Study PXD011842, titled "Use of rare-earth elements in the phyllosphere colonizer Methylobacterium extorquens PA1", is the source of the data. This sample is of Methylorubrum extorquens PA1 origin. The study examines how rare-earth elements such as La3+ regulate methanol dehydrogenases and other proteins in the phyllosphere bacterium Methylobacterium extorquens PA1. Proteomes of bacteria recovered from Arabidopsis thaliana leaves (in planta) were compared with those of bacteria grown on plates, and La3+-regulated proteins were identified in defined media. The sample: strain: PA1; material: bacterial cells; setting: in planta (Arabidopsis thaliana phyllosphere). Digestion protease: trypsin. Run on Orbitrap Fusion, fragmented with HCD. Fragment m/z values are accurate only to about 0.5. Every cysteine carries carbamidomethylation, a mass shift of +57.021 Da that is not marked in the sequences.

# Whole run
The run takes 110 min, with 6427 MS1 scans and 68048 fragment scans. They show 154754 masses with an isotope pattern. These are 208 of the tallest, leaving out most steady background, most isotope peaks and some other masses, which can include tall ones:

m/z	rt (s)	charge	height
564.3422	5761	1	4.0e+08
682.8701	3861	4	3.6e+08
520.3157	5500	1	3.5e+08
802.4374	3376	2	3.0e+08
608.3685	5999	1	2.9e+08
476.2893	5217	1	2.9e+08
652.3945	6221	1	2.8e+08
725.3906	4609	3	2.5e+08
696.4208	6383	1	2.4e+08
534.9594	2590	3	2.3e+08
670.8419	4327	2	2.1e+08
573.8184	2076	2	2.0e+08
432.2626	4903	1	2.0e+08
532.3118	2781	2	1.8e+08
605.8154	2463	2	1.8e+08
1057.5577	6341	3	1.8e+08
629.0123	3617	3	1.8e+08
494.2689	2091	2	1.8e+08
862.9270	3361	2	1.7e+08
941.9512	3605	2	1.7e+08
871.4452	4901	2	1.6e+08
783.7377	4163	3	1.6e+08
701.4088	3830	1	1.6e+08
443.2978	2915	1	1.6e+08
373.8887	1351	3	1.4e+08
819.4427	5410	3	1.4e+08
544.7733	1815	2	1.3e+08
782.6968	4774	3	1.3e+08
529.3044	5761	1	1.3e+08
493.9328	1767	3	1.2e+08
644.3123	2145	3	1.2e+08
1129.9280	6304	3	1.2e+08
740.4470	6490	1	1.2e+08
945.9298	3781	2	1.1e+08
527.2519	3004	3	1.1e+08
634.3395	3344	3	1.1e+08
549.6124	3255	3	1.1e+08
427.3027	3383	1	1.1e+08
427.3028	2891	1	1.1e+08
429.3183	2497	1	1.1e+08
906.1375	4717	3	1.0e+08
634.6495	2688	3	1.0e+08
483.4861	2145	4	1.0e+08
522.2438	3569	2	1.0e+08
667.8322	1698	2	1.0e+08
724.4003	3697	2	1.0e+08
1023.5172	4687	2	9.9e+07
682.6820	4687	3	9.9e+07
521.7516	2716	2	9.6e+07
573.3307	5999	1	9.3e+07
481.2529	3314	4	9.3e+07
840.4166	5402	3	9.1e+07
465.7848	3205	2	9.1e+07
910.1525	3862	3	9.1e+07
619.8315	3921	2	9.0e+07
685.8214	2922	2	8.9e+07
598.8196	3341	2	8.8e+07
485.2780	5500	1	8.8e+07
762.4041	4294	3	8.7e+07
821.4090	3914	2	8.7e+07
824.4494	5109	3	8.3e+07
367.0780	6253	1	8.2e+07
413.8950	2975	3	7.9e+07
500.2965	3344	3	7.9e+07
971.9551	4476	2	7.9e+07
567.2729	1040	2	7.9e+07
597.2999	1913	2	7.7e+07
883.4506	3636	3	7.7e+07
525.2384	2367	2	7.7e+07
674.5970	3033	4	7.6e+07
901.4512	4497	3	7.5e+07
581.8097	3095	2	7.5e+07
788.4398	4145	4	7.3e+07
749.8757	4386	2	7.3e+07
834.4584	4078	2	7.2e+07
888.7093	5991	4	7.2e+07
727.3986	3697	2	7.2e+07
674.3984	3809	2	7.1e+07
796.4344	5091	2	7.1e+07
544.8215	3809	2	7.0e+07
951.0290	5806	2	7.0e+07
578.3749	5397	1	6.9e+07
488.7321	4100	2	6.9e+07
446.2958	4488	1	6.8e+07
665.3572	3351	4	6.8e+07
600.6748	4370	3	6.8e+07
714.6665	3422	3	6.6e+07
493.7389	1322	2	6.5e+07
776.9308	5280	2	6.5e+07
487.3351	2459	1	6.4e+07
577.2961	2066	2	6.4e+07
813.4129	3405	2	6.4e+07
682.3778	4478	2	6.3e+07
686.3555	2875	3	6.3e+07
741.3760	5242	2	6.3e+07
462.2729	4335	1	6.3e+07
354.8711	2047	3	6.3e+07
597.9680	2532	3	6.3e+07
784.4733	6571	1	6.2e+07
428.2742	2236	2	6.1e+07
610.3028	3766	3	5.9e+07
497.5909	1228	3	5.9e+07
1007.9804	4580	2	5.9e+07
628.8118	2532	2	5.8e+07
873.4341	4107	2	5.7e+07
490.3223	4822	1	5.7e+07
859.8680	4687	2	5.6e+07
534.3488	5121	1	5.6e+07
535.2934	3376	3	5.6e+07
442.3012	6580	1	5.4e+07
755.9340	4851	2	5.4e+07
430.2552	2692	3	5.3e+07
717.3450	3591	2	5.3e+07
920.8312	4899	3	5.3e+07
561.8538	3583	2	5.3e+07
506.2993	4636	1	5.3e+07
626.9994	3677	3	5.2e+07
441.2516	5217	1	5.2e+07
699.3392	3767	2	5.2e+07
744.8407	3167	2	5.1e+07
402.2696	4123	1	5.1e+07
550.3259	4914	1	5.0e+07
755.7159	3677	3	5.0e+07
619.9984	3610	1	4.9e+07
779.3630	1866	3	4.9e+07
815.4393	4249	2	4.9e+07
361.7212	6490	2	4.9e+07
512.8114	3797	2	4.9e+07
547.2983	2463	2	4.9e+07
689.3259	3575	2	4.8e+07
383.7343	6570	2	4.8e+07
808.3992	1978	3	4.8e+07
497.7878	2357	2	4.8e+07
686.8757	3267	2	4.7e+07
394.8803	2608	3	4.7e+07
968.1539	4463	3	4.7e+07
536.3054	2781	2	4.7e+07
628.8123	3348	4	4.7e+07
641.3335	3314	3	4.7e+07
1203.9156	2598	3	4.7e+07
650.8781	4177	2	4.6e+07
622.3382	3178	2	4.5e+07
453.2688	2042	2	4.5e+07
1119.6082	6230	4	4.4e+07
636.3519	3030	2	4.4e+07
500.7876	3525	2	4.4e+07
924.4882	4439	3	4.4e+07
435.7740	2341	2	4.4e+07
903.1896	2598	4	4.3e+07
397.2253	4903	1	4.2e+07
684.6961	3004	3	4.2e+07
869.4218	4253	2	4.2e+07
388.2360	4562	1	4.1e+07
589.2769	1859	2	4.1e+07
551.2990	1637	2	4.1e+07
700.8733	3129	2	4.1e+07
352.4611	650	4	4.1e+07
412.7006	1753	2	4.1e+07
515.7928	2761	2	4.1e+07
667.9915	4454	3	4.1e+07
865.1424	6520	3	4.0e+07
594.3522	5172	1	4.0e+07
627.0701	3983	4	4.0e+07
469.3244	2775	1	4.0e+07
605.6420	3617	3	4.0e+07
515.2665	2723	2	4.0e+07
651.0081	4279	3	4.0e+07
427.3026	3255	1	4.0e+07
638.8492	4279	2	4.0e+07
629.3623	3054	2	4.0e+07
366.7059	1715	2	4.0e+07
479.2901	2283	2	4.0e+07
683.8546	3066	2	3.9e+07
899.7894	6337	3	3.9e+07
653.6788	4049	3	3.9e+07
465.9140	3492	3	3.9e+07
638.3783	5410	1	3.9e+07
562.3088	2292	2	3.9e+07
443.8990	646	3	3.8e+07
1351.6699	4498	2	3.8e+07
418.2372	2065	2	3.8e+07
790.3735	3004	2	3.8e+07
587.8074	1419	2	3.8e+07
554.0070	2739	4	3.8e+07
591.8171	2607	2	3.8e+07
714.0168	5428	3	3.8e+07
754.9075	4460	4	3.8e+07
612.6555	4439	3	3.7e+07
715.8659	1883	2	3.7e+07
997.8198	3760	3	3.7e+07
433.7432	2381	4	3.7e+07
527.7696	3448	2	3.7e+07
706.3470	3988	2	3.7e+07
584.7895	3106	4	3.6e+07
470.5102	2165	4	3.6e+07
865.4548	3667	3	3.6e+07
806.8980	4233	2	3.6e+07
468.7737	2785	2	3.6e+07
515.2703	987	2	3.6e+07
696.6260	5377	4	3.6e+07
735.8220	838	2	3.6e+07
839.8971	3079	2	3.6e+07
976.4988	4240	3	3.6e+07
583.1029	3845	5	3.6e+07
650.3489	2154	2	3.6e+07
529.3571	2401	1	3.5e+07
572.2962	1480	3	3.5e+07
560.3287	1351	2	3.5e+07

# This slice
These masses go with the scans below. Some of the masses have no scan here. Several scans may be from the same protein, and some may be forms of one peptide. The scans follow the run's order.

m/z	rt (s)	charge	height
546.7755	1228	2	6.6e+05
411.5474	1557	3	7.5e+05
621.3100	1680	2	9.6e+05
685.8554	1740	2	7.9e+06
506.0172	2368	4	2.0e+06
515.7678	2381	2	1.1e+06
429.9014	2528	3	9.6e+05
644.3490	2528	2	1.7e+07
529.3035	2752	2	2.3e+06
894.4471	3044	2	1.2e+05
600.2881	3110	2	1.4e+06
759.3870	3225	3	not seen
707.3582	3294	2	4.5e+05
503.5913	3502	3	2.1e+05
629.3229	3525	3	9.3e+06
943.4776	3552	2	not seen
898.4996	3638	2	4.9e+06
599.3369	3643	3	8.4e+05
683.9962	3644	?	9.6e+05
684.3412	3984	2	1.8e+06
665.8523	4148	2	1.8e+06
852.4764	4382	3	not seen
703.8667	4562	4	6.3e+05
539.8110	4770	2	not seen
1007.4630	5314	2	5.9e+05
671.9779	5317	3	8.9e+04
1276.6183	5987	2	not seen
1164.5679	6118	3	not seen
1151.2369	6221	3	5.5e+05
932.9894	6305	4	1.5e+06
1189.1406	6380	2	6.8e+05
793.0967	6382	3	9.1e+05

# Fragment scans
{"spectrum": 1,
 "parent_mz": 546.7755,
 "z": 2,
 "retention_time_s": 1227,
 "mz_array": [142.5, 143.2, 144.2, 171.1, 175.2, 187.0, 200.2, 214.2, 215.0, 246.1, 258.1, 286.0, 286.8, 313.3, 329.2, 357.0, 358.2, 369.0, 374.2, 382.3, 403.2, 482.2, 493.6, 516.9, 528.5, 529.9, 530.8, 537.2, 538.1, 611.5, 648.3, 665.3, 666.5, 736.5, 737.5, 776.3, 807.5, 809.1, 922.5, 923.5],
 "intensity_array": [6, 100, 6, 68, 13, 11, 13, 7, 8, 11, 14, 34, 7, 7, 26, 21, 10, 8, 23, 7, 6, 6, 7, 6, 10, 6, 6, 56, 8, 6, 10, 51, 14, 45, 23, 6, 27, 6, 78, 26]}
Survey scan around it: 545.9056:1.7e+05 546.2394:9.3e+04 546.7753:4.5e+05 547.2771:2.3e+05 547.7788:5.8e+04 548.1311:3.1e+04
Peak assignments:
143.2  a_2
922.5  y_8
171.1  b_2
537.2  y_4
665.3  y_5
736.5  y_6
286.0  b_3
807.5  y_7
329.2  a_4
923.5  y_8 13C
374.2  y_3
737.5  y_6 13C
357.0  b_4
666.5  y_5 13C
258.1  a_3
175.2  y_1
246.1  y_2
648.3  y_5-NH3
369.0  y_6 2+
Putative IDs:
* AVDAAQYQAR, probability 0.99
From: Extracellular solute-binding protein family 5 (Mchl_0388, B7L046, Methylorubrum extorquens)

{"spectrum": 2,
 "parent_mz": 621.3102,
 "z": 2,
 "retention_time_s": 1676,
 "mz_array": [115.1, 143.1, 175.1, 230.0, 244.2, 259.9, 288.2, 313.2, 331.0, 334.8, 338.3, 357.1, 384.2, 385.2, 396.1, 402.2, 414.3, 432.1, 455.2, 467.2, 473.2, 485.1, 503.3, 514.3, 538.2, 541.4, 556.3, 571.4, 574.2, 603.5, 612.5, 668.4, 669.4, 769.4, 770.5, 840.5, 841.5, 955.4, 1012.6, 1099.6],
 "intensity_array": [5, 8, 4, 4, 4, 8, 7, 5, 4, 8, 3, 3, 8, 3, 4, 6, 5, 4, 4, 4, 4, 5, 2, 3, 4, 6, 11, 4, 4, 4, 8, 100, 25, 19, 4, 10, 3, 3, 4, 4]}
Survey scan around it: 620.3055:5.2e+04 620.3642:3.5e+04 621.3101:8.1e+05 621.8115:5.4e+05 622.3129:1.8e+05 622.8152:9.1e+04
Peak assignments:
668.4  y_6
669.4  y_6 13C
769.4  y_7
556.3  b_7-H2O
840.5  y_8
143.1  b_2
334.8  y_6 2+
612.5  precursor-H2O 2+
384.2  b_5-H2O
288.2  y_2
402.2  b_5
115.1  a_2
770.5  y_7 13C
455.2  b_6-H2O
571.4  y_5
230.0  b_3
1012.6  y_10
574.2  b_7
1099.6  y_11
175.1  y_1
473.2  b_6
841.5  y_8 13C
955.4  y_9
514.3  y_4
Putative IDs:
* AASGDATPGPELR, probability 0.99
From: Extracellular solute-binding protein family 5 (Mchl_0388, B7L046, Methylorubrum extorquens)

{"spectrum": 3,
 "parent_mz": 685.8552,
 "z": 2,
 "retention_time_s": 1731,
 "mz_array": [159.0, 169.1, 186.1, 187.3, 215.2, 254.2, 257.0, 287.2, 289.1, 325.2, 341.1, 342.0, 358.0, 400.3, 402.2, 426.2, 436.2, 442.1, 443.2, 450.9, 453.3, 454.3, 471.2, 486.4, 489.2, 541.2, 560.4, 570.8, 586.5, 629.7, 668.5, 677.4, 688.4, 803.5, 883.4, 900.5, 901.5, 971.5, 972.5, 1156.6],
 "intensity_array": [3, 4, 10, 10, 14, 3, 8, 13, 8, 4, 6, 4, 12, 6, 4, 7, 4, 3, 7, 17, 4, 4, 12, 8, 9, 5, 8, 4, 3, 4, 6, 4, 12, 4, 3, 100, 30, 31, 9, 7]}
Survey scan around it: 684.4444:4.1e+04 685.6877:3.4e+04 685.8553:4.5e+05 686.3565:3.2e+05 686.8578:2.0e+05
Peak assignments:
900.5  y_8
971.5  y_9
901.5  y_8 13C
450.9  y_8 2+
215.2  b_2
471.2  b_5
688.4  y_6
972.5  y_9 13C
489.2  y_4
486.4  y_9 2+
289.1  y_2
560.4  y_5
1156.6  y_11
443.2  a_5
400.3  b_4
453.3  b_5-H2O
803.5  y_7
254.2  b_3-H2O
883.4  y_8-NH3
Putative IDs:
* LTGQAPDQASLNR, probability 0.99
From: ATP synthase subunit b 2 (atpF2, A9VYW8, Methylorubrum extorquens)

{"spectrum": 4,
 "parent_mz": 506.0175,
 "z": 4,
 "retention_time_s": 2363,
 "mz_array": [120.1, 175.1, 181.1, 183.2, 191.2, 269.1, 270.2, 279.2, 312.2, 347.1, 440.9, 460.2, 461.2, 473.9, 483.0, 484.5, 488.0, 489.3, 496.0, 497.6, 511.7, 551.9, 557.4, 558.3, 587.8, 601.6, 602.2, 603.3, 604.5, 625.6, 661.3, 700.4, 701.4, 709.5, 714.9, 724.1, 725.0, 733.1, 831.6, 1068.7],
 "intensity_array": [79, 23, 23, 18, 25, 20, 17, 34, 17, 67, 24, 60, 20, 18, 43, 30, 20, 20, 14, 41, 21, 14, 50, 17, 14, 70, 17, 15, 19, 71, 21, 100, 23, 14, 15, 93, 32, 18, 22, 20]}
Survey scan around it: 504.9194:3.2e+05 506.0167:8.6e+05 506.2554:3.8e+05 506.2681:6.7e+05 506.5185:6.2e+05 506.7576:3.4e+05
Peak assignments:
120.1  imm(F)
625.6  y_17 3+
601.6  y_16 3+
347.1  y_3
460.2  y_4
557.4  y_5
279.2  y_5 2+
191.2  a_2
440.9  b_11 3+
175.1  y_1
661.3  b_11 2+
488.0  b_4
461.2  y_4 13C
1068.7  b_9
733.1  b_13 2+
558.3  y_5 13C
Putative IDs:
* FALRPQAHFHDGSPLTAR, probability 0.99
From: Extracellular solute-binding protein family 5 (Mchl_0388, B7L046, Methylorubrum extorquens)

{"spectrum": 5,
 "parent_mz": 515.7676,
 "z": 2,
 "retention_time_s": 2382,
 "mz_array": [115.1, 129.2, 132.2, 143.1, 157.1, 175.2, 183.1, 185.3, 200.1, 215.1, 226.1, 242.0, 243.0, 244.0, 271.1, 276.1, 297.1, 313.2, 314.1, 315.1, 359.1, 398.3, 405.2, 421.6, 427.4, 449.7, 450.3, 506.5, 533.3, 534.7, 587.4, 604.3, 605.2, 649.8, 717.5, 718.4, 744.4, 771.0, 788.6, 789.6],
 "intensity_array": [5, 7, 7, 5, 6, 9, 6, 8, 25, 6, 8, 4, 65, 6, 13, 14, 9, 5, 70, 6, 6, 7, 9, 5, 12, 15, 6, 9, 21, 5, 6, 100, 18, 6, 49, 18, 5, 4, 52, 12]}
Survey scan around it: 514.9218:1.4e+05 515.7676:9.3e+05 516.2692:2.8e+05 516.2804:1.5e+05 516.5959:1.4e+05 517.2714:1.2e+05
Peak assignments:
604.3  y_5
314.1  b_3
243.0  b_2
788.6  y_7
717.5  y_6
533.3  y_4
718.4  y_6 13C
605.2  y_5 13C
276.1  y_2
789.6  y_7 13C
427.4  b_4
175.2  y_1
405.2  y_3
297.1  b_3-NH3
226.1  b_2-NH3
157.1  y_1-H2O
587.4  y_5-NH3
215.1  a_2
115.1  b_1
Putative IDs:
* (+43.01)-AQAIAQETR, probability 0.85
From: ATP synthase subunit b 2 (atpF2, A9VYW8, Methylorubrum extorquens)

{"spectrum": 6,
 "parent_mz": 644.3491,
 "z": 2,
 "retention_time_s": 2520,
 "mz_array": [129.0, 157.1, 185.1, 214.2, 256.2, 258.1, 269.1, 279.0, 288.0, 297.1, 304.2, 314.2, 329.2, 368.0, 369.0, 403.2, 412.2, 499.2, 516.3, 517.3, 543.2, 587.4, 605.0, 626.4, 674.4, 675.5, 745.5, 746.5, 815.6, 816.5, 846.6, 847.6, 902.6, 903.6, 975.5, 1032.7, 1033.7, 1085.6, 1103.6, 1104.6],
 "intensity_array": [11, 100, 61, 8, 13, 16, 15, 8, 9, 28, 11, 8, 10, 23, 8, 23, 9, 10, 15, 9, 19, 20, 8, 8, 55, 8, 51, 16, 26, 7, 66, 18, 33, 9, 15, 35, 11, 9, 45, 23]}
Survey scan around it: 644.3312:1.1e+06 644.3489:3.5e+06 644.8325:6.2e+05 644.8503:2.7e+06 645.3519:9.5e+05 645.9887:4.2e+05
Peak assignments:
157.1  a_2 or y_1-H2O
846.6  y_8
185.1  b_2
674.4  y_6
745.5  y_7
1103.6  y_11
1032.7  y_10
403.2  y_3
1104.6  y_11 13C
587.4  y_5
847.6  y_8 13C
746.5  y_7 13C
516.3  y_4
975.5  y_9
256.2  b_3
304.2  y_2
1033.7  y_10 13C
1085.6  y_11-H2O
675.5  y_6 13C
Putative IDs:
* AIAGETASAIVER, probability 0.99
From: ATP synthase subunit b 2 (atpF2, A9VYW8, Methylorubrum extorquens)

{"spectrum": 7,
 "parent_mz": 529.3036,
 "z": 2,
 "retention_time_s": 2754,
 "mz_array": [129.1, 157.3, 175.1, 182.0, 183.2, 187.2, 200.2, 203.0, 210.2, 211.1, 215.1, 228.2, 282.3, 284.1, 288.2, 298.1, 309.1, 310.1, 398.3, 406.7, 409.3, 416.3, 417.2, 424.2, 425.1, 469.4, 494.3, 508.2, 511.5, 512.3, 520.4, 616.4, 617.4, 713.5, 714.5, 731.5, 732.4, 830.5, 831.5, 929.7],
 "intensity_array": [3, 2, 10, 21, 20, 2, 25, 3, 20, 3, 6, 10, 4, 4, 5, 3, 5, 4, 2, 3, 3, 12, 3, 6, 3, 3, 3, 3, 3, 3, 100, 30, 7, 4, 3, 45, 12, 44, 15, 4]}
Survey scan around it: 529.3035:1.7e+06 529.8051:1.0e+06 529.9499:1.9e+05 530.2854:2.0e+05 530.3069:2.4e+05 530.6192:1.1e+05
Peak assignments:
520.4  precursor-H2O 2+
731.5  y_6
830.5  y_7
616.4  y_5
200.2  a_2
210.2  b_2-H2O
831.5  y_7 13C
416.3  y_3
732.4  y_6 13C
228.2  b_2
175.1  y_1
617.4  y_5 13C
424.2  b_4-H2O
288.2  y_2
713.5  y_6-H2O
929.7  y_8
417.2  y_3 13C
398.3  y_3-H2O
Putative IDs:
* QVVDSLQLR, probability 0.99
From: Uncharacterized protein (KEC54_11315, A0A2N9ATB1, Methylorubrum extorquens)

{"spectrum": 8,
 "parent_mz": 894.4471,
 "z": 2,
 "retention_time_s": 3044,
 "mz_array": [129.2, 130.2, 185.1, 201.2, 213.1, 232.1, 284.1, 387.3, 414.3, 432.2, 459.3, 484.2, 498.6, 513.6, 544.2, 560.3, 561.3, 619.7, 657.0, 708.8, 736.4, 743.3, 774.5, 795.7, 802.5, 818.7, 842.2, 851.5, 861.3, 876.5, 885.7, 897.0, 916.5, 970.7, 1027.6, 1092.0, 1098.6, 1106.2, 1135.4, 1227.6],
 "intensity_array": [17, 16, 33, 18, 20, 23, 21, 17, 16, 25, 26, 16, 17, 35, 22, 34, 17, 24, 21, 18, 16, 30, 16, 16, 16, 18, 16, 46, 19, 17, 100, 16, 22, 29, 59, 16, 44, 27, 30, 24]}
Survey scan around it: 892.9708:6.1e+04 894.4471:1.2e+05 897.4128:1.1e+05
Peak assignments:
885.7  precursor-H2O 2+
1027.6  y_11
1098.6  y_12
560.3  y_6
743.3  b_7-H2O
970.7  y_10
459.3  y_5
432.2  b_4
1227.6  y_13
544.2  b_5-NH3
213.1  b_2-NH3
129.2  y_1-H2O
774.5  y_8
414.3  b_4-H2O
Putative IDs:
* QTMAEEAGPVTITGPTGK, probability 0.90
From: Glutamine amidotransferase domain-containing protein (KEC54_08455, A0AAX3WL76, Methylorubrum extorquens)

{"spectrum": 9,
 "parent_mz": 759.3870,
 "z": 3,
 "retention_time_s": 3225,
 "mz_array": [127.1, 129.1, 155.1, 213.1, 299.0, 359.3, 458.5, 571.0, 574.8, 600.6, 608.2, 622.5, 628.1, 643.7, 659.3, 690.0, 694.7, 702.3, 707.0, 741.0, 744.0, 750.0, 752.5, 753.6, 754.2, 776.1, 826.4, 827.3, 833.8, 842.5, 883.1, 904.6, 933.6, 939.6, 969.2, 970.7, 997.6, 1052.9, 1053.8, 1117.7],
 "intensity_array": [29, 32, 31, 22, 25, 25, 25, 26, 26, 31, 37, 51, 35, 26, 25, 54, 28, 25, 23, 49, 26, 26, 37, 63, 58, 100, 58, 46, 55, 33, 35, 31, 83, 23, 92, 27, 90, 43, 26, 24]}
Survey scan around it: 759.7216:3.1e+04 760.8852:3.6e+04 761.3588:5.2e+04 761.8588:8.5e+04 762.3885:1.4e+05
Peak assignments:
776.1  y_15 2+
969.2  y_19 2+
997.6  y_20 2+
933.6  y_18 2+
753.6  precursor-H2O 3+
826.4  y_16 2+
883.1  y_17 2+
628.1  y_11 2+
842.5  y_8
155.1  b_2
127.1  a_2
970.7  y_9
359.3  y_3
1117.7  y_10
Putative IDs:
* GPQGATLTPAGAHFQPAADELAR, probability 0.99
From: LysR family transcriptional regulator (KEC54_02220, A0AAX3WKE0, Methylorubrum extorquens)

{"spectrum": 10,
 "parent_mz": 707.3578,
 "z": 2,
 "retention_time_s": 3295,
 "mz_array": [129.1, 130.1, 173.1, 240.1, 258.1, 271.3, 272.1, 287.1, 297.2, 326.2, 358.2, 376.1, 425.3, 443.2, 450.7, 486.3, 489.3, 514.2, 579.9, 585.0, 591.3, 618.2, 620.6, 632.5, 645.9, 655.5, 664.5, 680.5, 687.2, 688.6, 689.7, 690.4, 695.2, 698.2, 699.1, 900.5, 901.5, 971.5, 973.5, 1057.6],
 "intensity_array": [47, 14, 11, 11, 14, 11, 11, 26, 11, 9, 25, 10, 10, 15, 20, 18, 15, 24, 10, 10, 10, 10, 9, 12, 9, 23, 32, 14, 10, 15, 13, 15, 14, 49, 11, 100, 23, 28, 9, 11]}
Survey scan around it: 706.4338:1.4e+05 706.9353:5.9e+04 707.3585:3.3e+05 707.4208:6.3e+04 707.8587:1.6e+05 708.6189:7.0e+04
Peak assignments:
900.5  y_8
698.2  precursor-H2O 2+
129.1  a_1
971.5  y_9
287.1  a_3
514.2  b_5
901.5  y_8 13C
450.7  y_8 2+
486.3  a_5 or y_9 2+
688.6  y_6
443.2  b_4
489.3  y_4
258.1  b_2
272.1  y_2-NH3
240.1  b_2-H2O
297.2  b_3-H2O
425.3  b_4-H2O
Putative IDs:
* (+43.01)-LTGQAPDQASLNR, probability 0.35
From: ATP synthase subunit b 2 (atpF2, A9VYW8, Methylorubrum extorquens), if the peptide is right

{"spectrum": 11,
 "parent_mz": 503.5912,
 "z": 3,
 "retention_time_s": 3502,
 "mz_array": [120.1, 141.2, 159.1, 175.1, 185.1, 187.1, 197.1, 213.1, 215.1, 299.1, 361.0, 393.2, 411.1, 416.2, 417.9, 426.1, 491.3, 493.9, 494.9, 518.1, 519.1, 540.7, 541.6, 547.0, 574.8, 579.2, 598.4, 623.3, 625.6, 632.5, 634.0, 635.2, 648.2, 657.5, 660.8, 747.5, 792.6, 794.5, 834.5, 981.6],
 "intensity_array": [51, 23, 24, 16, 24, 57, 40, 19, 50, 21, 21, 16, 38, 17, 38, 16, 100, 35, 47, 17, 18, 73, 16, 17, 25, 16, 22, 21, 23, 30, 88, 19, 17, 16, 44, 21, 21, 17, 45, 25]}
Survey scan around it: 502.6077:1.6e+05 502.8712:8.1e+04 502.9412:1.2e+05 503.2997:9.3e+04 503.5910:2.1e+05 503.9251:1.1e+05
Peak assignments:
491.3  y_8 2+
634.0  y_11 2+
540.7  y_9 2+
120.1  imm(F)
215.1  a_2
834.5  y_7
417.9  y_7 2+
632.5  y_5
981.6  y_8
625.6  b_11 2+
598.4  y_10 2+
361.0  y_9 3+
747.5  y_6
416.2  y_3
657.5  b_6-H2O
Putative IDs:
* ELADVFSDTDRLK, probability 0.99
From: Glutamine amidotransferase domain-containing protein (KEC54_08455, A0AAX3WL76, Methylorubrum extorquens)

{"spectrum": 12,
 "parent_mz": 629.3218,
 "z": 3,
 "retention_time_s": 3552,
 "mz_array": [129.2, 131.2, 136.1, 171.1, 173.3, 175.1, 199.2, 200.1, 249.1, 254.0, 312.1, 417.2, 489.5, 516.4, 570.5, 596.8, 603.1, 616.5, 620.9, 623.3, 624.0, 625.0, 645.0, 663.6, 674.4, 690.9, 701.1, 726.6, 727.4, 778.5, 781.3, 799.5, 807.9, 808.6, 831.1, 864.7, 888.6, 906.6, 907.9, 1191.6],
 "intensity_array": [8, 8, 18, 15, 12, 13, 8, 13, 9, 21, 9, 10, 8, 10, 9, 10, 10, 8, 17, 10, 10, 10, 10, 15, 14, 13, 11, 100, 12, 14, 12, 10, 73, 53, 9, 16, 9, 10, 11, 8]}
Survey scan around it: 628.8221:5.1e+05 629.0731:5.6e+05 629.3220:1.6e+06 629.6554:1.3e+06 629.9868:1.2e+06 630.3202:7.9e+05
Peak assignments:
726.6  y_12 2+
807.9  y_13 2+
136.1  imm(Y)
864.7  y_14 2+
778.5  y_6
175.1  y_1
690.9  y_11 2+
907.9  y_15 2+
623.3  precursor-H2O 3+
516.4  y_4
417.2  y_3
906.6  y_7
625.0  y_10-H2O 2+
888.6  y_7-H2O
131.2  a_2
Putative IDs:
* ASLYANQTMKDFVIER, probability 0.99
From: Uncharacterized protein (KEC54_11315, A0A2N9ATB1, Methylorubrum extorquens)

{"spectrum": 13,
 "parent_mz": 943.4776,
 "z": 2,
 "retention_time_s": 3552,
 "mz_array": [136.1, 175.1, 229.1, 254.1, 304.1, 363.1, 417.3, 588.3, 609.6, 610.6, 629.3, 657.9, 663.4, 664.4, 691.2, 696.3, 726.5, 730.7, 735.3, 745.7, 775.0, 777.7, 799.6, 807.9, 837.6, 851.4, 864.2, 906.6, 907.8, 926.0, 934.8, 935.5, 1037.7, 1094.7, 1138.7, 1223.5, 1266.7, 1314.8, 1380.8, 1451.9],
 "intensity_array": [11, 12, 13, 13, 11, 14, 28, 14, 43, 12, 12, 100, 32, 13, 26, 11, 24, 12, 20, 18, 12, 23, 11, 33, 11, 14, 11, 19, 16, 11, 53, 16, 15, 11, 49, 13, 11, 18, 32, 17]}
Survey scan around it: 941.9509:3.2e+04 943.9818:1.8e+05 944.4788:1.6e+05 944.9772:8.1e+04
The same neutral mass as scan 12, at another charge and at about the same time. Recurring here: that scan's y_1, y_7, y_11 2+ and y_13 2+.
Peak assignments:
934.8  precursor-H2O 2+
1138.7  y_9
807.9  y_13 2+
663.4  y_5
1380.8  y_11
417.3  y_3 or b_4-H2O
691.2  y_11 2+
726.5  y_12 2+ or b_13-H2O 2+
906.6  y_7
1451.9  y_12
1037.7  y_8
254.1  b_3-H2O
1223.5  b_11
664.4  y_5 13C
175.1  y_1
136.1  imm(Y)
304.1  y_2
1266.7  y_10
Putative IDs:
* ASLYANQTMKDFVIER, probability 0.99
From: Uncharacterized protein (KEC54_11315, A0A2N9ATB1, Methylorubrum extorquens)

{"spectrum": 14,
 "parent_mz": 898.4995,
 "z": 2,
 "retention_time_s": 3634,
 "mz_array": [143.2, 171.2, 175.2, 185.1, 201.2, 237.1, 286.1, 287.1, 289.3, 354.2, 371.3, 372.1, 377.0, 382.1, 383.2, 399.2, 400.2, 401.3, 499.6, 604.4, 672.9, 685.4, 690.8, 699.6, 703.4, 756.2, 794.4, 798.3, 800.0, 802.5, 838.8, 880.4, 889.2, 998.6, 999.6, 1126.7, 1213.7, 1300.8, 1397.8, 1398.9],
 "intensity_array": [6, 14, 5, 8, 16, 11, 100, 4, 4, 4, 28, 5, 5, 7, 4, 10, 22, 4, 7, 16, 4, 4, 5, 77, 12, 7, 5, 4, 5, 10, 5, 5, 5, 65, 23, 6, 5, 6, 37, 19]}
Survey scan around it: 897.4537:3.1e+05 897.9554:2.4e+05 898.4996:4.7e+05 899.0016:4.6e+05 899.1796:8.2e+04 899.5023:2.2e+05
Peak assignments:
286.1  b_3
699.6  y_13 2+
998.6  y_9
1397.8  y_13
371.3  a_4 or y_3-H2O
999.6  y_9 13C
1398.9  y_13 13C
604.4  y_5
171.2  b_2
703.4  y_6
802.5  y_7
399.2  b_4
756.2  y_14 2+
1300.8  y_12
143.2  a_2
1126.7  y_10
175.2  y_1
1213.7  y_11
798.3  b_8
685.4  y_6-H2O
Putative IDs:
* AVDIPSSQPVVVSQTIR, probability 0.99
From: Uncharacterized protein (KEC54_11315, A0A2N9ATB1, Methylorubrum extorquens)

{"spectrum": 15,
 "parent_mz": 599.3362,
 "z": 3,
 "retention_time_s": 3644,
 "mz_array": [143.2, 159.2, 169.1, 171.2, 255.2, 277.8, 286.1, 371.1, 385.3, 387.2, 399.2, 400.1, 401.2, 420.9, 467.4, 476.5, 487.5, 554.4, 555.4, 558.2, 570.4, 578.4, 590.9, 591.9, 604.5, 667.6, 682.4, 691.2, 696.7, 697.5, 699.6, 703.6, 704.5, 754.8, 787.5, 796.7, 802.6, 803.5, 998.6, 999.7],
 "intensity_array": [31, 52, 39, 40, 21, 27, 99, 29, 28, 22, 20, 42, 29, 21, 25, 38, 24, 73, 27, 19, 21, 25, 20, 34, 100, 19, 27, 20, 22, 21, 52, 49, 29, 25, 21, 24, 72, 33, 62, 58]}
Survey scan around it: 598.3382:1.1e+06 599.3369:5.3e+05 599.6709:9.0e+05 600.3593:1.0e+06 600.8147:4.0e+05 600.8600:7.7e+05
Same neutral mass as scan 14, in a different charge state and at about the same time. The peaks in common include that scan's b_2, b_3, b_4, y_5, y_6, y_7, y_9 and y_13 2+.
Peak assignments:
604.5  y_5
286.1  b_3
802.6  y_7
998.6  y_9
699.6  y_13 2+
703.6  y_6
400.1  b_8 2+
171.2  b_2
803.5  y_7 13C
143.2  a_2
399.2  b_4
Putative IDs:
* AVDIPSSQPVVVSQTIR, probability 0.90
From: Uncharacterized protein (KEC54_11315, A0A2N9ATB1, Methylorubrum extorquens)

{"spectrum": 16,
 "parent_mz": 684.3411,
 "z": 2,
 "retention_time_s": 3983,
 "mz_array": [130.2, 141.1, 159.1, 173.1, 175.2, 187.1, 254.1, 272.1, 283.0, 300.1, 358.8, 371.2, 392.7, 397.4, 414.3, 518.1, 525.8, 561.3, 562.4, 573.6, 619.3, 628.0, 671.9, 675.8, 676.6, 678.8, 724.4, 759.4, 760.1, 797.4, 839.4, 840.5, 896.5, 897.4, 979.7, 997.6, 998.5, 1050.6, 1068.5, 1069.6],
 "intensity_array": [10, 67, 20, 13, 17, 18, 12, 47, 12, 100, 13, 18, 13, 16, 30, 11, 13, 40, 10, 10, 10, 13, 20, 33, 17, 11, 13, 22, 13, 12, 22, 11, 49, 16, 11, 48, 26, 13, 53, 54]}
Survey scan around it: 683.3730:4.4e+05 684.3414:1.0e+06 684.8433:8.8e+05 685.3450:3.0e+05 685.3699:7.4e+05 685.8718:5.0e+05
Peak assignments:
300.1  b_2
1068.5  y_10
896.5  y_8
997.6  y_9
272.1  a_2
561.3  y_5
675.8  precursor-H2O 2+
414.3  y_4
998.5  y_9 13C
839.4  y_7
159.1  imm(W)
371.2  b_3
175.2  y_1
897.4  y_8 13C
1050.6  y_10-H2O
628.0  y_11 2+
840.5  y_7 13C
562.4  y_5 13C
Putative IDs:
* IWATGYDFPAAR, probability 0.99
From: Extracellular solute-binding protein family 5 (Mchl_0388, B7L046, Methylorubrum extorquens)

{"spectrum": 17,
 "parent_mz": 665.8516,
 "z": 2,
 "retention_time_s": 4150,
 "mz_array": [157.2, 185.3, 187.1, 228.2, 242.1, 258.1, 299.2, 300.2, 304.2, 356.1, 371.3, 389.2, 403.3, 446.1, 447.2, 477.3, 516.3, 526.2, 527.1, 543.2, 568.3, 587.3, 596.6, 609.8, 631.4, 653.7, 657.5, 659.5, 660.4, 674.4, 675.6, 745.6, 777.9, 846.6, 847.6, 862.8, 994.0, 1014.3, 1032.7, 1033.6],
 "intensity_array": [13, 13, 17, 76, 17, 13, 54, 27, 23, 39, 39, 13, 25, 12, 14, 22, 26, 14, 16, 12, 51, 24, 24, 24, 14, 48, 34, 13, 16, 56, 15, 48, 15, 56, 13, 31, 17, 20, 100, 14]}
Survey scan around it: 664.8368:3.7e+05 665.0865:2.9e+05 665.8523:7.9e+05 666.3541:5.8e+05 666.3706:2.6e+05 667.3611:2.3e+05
Against scan 6, this peptide measures about 43.00 Da heavier. Recurring here: scan 6's y_2, y_3, y_4, y_5, y_6, y_7, y_8 and y_10. Shifted by that mass: that scan's b_2 to 228.2, b_3 to 299.2.
Peak assignments:
1032.7  y_10
228.2  b_2
674.4  y_6
846.6  y_8
299.2  b_3
568.3  b_6-H2O
745.6  y_7
356.1  b_4
516.3  y_4
403.3  y_3
587.3  y_5
304.2  y_2
675.6  y_6 13C
1033.6  y_10 13C
847.6  y_8 13C
157.2  y_1-H2O
Putative IDs:
* (+43.01)-AIAGETASAIVER, probability 0.90
From: ATP synthase subunit b 2 (atpF2, A9VYW8, Methylorubrum extorquens)

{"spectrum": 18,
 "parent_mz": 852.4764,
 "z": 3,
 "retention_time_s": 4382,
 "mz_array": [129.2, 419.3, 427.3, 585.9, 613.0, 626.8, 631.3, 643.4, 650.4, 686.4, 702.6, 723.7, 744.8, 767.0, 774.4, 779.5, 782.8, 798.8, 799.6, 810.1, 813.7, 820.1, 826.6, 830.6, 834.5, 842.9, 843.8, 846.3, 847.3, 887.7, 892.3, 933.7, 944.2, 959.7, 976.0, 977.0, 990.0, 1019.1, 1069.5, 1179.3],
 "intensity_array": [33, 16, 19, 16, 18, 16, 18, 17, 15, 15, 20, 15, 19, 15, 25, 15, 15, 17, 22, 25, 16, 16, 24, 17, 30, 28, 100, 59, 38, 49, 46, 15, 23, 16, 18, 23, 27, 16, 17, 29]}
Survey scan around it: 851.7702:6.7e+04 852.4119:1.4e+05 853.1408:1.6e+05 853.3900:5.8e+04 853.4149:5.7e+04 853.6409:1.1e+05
Peak assignments: none
Putative IDs: no confident match

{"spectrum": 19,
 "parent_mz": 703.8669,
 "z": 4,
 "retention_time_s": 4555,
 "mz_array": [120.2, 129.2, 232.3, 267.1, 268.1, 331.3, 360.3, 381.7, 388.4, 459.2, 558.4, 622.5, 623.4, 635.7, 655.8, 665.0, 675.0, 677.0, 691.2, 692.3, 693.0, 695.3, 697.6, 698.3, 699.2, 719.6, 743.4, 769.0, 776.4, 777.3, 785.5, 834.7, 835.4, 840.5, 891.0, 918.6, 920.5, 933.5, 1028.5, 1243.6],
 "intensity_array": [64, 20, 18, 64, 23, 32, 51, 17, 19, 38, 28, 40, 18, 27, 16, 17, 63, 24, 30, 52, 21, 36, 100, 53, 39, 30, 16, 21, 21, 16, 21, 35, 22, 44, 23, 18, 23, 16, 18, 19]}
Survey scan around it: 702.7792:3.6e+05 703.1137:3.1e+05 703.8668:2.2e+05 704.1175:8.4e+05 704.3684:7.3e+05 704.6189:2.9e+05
Peak assignments:
267.1  a_2
120.2  imm(F)
360.3  y_6 2+
840.5  y_23 3+
622.5  y_12 2+ or y_5
459.2  y_4
331.3  y_3
719.6  y_6
920.5  y_9
776.4  y_7
785.5  b_13 2+ or b_21 3+
1243.6  y_12
232.3  y_2
1028.5  b_8
665.0  b_11 2+
743.4  y_14 2+
Putative IDs:
* FFEGRDFEAQTLKPLLGSGPYQVGR, probability 0.90
From: Extracellular solute-binding protein family 5 (Mchl_0388, B7L046, Methylorubrum extorquens)

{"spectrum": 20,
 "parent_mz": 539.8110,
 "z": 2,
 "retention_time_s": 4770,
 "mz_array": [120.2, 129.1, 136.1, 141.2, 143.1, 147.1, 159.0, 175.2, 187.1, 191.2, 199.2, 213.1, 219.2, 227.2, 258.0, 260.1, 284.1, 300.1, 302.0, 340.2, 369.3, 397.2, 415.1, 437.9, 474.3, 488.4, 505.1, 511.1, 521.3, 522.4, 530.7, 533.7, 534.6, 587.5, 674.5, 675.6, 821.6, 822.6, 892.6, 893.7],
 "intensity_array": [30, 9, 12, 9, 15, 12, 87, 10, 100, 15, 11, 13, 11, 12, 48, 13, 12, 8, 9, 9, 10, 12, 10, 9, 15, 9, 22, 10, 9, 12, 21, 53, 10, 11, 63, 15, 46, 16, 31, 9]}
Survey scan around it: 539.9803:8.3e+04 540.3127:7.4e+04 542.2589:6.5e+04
Peak assignments:
187.1  b_2
159.0  a_2
674.5  y_6
258.0  b_3
821.6  y_7
892.6  y_8
120.2  imm(F)
530.7  precursor-H2O 2+
822.6  y_7 13C
675.6  y_6 13C
474.3  y_4
260.1  y_2
147.1  y_1
587.5  y_5
893.7  y_8 13C
129.1  y_1-H2O
Putative IDs:
* DAAFSLTILK, probability 0.99
From: Extracellular solute-binding protein family 5 (Mchl_0388, B7L046, Methylorubrum extorquens)

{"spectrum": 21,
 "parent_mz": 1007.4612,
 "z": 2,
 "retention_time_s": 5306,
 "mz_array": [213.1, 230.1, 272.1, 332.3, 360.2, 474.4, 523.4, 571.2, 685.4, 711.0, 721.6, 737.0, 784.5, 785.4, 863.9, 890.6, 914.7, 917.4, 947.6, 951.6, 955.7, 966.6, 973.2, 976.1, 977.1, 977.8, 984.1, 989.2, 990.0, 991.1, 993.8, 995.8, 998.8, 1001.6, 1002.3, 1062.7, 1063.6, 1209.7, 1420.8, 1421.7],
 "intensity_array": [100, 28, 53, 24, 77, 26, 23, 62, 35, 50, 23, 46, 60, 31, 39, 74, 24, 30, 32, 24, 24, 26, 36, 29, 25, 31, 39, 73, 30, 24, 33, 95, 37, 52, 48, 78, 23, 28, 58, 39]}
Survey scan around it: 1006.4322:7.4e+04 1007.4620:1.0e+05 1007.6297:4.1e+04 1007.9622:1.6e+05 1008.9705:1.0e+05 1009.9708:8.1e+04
Peak assignments:
1062.7  y_9
890.6  y_15 2+
571.2  y_5
784.5  y_7
1420.8  y_12
272.1  y_2
711.0  y_12 2+
1421.7  y_12 13C
998.8  precursor-H2O 2+
685.4  y_6
947.6  y_8
785.4  y_7 13C
1209.7  y_10
474.4  y_4
332.3  b_3
1063.6  y_9 13C
Putative IDs:
* YAPDFPNFDYVNPMAPR, probability 0.99
From: Extracellular solute-binding protein family 5 (Mchl_0388, B7L046, Methylorubrum extorquens)

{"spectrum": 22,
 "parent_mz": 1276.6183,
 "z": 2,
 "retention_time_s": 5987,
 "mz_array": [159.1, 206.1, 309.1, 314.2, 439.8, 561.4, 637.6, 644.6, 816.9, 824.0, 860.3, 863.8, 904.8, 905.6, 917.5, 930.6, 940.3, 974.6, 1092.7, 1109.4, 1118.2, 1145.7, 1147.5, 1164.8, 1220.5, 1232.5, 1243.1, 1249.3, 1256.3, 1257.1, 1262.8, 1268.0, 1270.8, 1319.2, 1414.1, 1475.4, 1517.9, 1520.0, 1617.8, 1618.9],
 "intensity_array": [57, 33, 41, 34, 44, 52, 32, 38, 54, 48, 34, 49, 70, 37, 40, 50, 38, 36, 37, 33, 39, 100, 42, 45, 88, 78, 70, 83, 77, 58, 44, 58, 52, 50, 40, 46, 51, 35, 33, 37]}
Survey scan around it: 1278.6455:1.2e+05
Peak assignments:
1268.0  precursor-H2O 2+
159.1  imm(W)
1517.9  y_13
Putative IDs:
* VTDYWAADLPVMVGQNNFDQLR, probability 0.60
From: Extracellular solute-binding protein family 5 (Mchl_0388, B7L046, Methylorubrum extorquens), if the peptide is right

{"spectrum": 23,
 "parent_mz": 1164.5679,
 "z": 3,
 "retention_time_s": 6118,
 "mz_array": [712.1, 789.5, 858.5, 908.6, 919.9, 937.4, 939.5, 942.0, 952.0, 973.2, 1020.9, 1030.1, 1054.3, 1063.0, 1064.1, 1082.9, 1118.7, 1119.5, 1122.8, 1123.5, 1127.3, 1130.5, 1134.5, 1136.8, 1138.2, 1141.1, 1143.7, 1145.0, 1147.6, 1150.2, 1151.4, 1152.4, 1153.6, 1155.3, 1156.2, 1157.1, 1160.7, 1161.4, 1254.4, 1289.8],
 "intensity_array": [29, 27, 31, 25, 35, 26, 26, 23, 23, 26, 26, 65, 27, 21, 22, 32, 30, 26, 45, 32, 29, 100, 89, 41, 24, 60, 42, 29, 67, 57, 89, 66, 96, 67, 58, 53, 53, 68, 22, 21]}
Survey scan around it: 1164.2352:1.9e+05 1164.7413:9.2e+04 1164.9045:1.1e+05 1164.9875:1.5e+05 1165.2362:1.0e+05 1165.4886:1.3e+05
Peak assignments: none
Putative IDs: no confident match

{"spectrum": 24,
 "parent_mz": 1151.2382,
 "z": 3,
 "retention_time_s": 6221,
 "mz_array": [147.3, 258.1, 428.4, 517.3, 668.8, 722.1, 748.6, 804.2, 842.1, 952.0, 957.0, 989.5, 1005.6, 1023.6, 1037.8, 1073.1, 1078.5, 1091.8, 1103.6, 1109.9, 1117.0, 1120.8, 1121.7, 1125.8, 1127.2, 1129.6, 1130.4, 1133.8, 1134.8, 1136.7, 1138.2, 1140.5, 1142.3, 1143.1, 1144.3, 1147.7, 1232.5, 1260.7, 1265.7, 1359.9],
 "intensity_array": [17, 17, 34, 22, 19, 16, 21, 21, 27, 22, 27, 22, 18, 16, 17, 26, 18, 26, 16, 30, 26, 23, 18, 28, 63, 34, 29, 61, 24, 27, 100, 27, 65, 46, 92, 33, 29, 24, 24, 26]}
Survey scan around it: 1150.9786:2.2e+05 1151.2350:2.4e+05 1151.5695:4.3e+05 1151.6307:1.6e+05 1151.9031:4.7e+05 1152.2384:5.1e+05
Peak assignments: none
Putative IDs: none found

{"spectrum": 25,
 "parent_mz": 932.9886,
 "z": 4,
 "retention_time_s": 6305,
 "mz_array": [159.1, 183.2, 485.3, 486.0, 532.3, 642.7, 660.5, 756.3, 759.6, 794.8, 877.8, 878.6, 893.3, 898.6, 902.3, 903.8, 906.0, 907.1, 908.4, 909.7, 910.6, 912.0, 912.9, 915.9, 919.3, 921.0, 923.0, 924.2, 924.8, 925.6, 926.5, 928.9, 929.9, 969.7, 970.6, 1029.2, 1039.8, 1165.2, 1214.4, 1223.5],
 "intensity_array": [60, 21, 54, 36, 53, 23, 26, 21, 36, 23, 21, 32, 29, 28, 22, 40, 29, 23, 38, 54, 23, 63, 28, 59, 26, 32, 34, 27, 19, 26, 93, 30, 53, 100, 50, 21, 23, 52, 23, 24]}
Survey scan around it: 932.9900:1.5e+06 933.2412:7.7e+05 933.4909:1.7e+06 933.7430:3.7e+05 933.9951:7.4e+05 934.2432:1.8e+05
Peak assignments:
969.7  y_8
159.1  imm(W)
532.3  y_4
970.6  y_8 13C
759.6  y_6
921.0  b_25 3+
928.9  precursor-H2O 4+
906.0  b_17-H2O 2+
660.5  y_5
1223.5  b_23 2+
1214.4  b_23-H2O 2+
1029.2  b_19 2+
Putative IDs:
* EGGALRLPSGKPIEFEFLDSDSVWEPIVQPFIR, probability 0.90
From: Extracellular solute-binding protein family 5 (Mchl_0388, B7L046, Methylorubrum extorquens)

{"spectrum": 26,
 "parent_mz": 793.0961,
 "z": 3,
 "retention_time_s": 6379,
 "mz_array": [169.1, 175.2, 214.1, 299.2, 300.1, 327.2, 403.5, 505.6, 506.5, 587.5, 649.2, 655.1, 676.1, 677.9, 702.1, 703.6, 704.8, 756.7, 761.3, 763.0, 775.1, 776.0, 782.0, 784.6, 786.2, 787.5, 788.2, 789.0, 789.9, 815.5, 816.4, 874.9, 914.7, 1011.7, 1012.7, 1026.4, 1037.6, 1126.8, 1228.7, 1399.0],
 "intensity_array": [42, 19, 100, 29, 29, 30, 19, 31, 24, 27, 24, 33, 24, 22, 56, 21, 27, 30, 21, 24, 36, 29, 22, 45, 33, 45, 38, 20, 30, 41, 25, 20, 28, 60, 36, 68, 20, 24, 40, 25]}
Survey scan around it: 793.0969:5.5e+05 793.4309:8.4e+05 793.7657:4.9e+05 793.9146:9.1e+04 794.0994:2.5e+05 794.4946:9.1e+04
Peak assignments:
214.1  b_3
1026.4  y_20 2+
1011.7  y_9
787.5  precursor-H2O 3+
815.5  y_7
1012.7  y_9 13C
327.2  b_4
299.2  a_4
914.7  y_8
587.5  y_5
816.4  y_7 13C
1126.8  y_10
782.0  b_17 2+
1037.6  b_12
403.5  y_3
175.2  y_1
Putative IDs:
* AAAIPGSNNLAGITDPVIDALLDR, probability 0.90
From: Extracellular solute-binding protein family 5 (Mchl_0388, B7L046, Methylorubrum extorquens)

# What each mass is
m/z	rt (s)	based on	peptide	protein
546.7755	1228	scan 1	AVDAAQYQAR	Extracellular solute-binding protein family 5 (B7L046)
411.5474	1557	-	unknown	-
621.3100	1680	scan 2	AASGDATPGPELR	Extracellular solute-binding protein family 5 (B7L046)
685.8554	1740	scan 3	LTGQAPDQASLNR	atpF2
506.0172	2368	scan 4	FALRPQAHFHDGSPLTAR	Extracellular solute-binding protein family 5 (B7L046)
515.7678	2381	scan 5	(+43.01)-AQAIAQETR	atpF2
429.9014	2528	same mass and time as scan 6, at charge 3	AIAGETASAIVER	atpF2
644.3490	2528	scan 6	AIAGETASAIVER	atpF2
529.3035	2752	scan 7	QVVDSLQLR	Uncharacterized protein (A0A2N9ATB1)
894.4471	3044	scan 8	QTMAEEAGPVTITGPTGK	Glutamine amidotransferase domain-containing protein (A0AAX3WL76)
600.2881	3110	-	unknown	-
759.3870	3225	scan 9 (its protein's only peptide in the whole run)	GPQGATLTPAGAHFQPAADELAR	LysR family transcriptional regulator (A0AAX3WKE0) (rests on one peptide)
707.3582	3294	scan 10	(+43.01)-LTGQAPDQASLNR (only a guess)	atpF2, if the peptide is right
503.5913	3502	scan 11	ELADVFSDTDRLK	Glutamine amidotransferase domain-containing protein (A0AAX3WL76)
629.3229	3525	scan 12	ASLYANQTMKDFVIER	Uncharacterized protein (A0A2N9ATB1)
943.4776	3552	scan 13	ASLYANQTMKDFVIER	Uncharacterized protein (A0A2N9ATB1)
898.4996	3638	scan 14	AVDIPSSQPVVVSQTIR	Uncharacterized protein (A0A2N9ATB1)
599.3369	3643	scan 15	AVDIPSSQPVVVSQTIR	Uncharacterized protein (A0A2N9ATB1)
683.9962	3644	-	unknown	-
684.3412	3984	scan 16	IWATGYDFPAAR	Extracellular solute-binding protein family 5 (B7L046)
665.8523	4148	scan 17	(+43.01)-AIAGETASAIVER	atpF2
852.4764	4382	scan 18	unknown	-
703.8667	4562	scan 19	FFEGRDFEAQTLKPLLGSGPYQVGR	Extracellular solute-binding protein family 5 (B7L046)
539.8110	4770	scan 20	DAAFSLTILK	Extracellular solute-binding protein family 5 (B7L046)
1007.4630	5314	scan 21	YAPDFPNFDYVNPMAPR	Extracellular solute-binding protein family 5 (B7L046)
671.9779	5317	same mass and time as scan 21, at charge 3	YAPDFPNFDYVNPMAPR	Extracellular solute-binding protein family 5 (B7L046)
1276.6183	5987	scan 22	VTDYWAADLPVMVGQNNFDQLR (uncertain)	Extracellular solute-binding protein family 5 (B7L046), if the peptide is right
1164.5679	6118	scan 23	unknown	-
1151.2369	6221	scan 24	unknown	-
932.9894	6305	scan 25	EGGALRLPSGKPIEFEFLDSDSVWEPIVQPFIR	Extracellular solute-binding protein family 5 (B7L046)
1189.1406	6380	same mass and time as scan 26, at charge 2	AAAIPGSNNLAGITDPVIDALLDR	Extracellular solute-binding protein family 5 (B7L046)
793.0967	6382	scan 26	AAAIPGSNNLAGITDPVIDALLDR	Extracellular solute-binding protein family 5 (B7L046)

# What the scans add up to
- Scans 1, 2, 4, 16, 19, 20, 21, 25 and 26: 9 peptides of Extracellular solute-binding protein family 5 (Mchl_0388, B7L046, Methylorubrum extorquens). These scans cover residues 50-66, 139-166, 217-241, 303-314, 442-474, 487-496, 508-520 and 527-550 of its 624 residues. Scan 22 may belong here too.
- Scans 3, 5, 6 and 17: 3 peptides of ATP synthase subunit b 2 (atpF2, A9VYW8, Methylorubrum extorquens). These scans cover residues 117-125 and 167-192 of its 201 residues. Scan 10 may belong here too.
- Scans 7, 12, 13, 14 and 15: 3 peptides of Uncharacterized protein (KEC54_11315, A0A2N9ATB1, Methylorubrum extorquens). These scans cover residues 243-258, 276-292 and 319-327 of its 327 residues.
- Scans 8 and 11: 2 peptides of Glutamine amidotransferase domain-containing protein (KEC54_08455, A0AAX3WL76, Methylorubrum extorquens). These scans cover residues 536-553 and 599-611 of its 696 residues.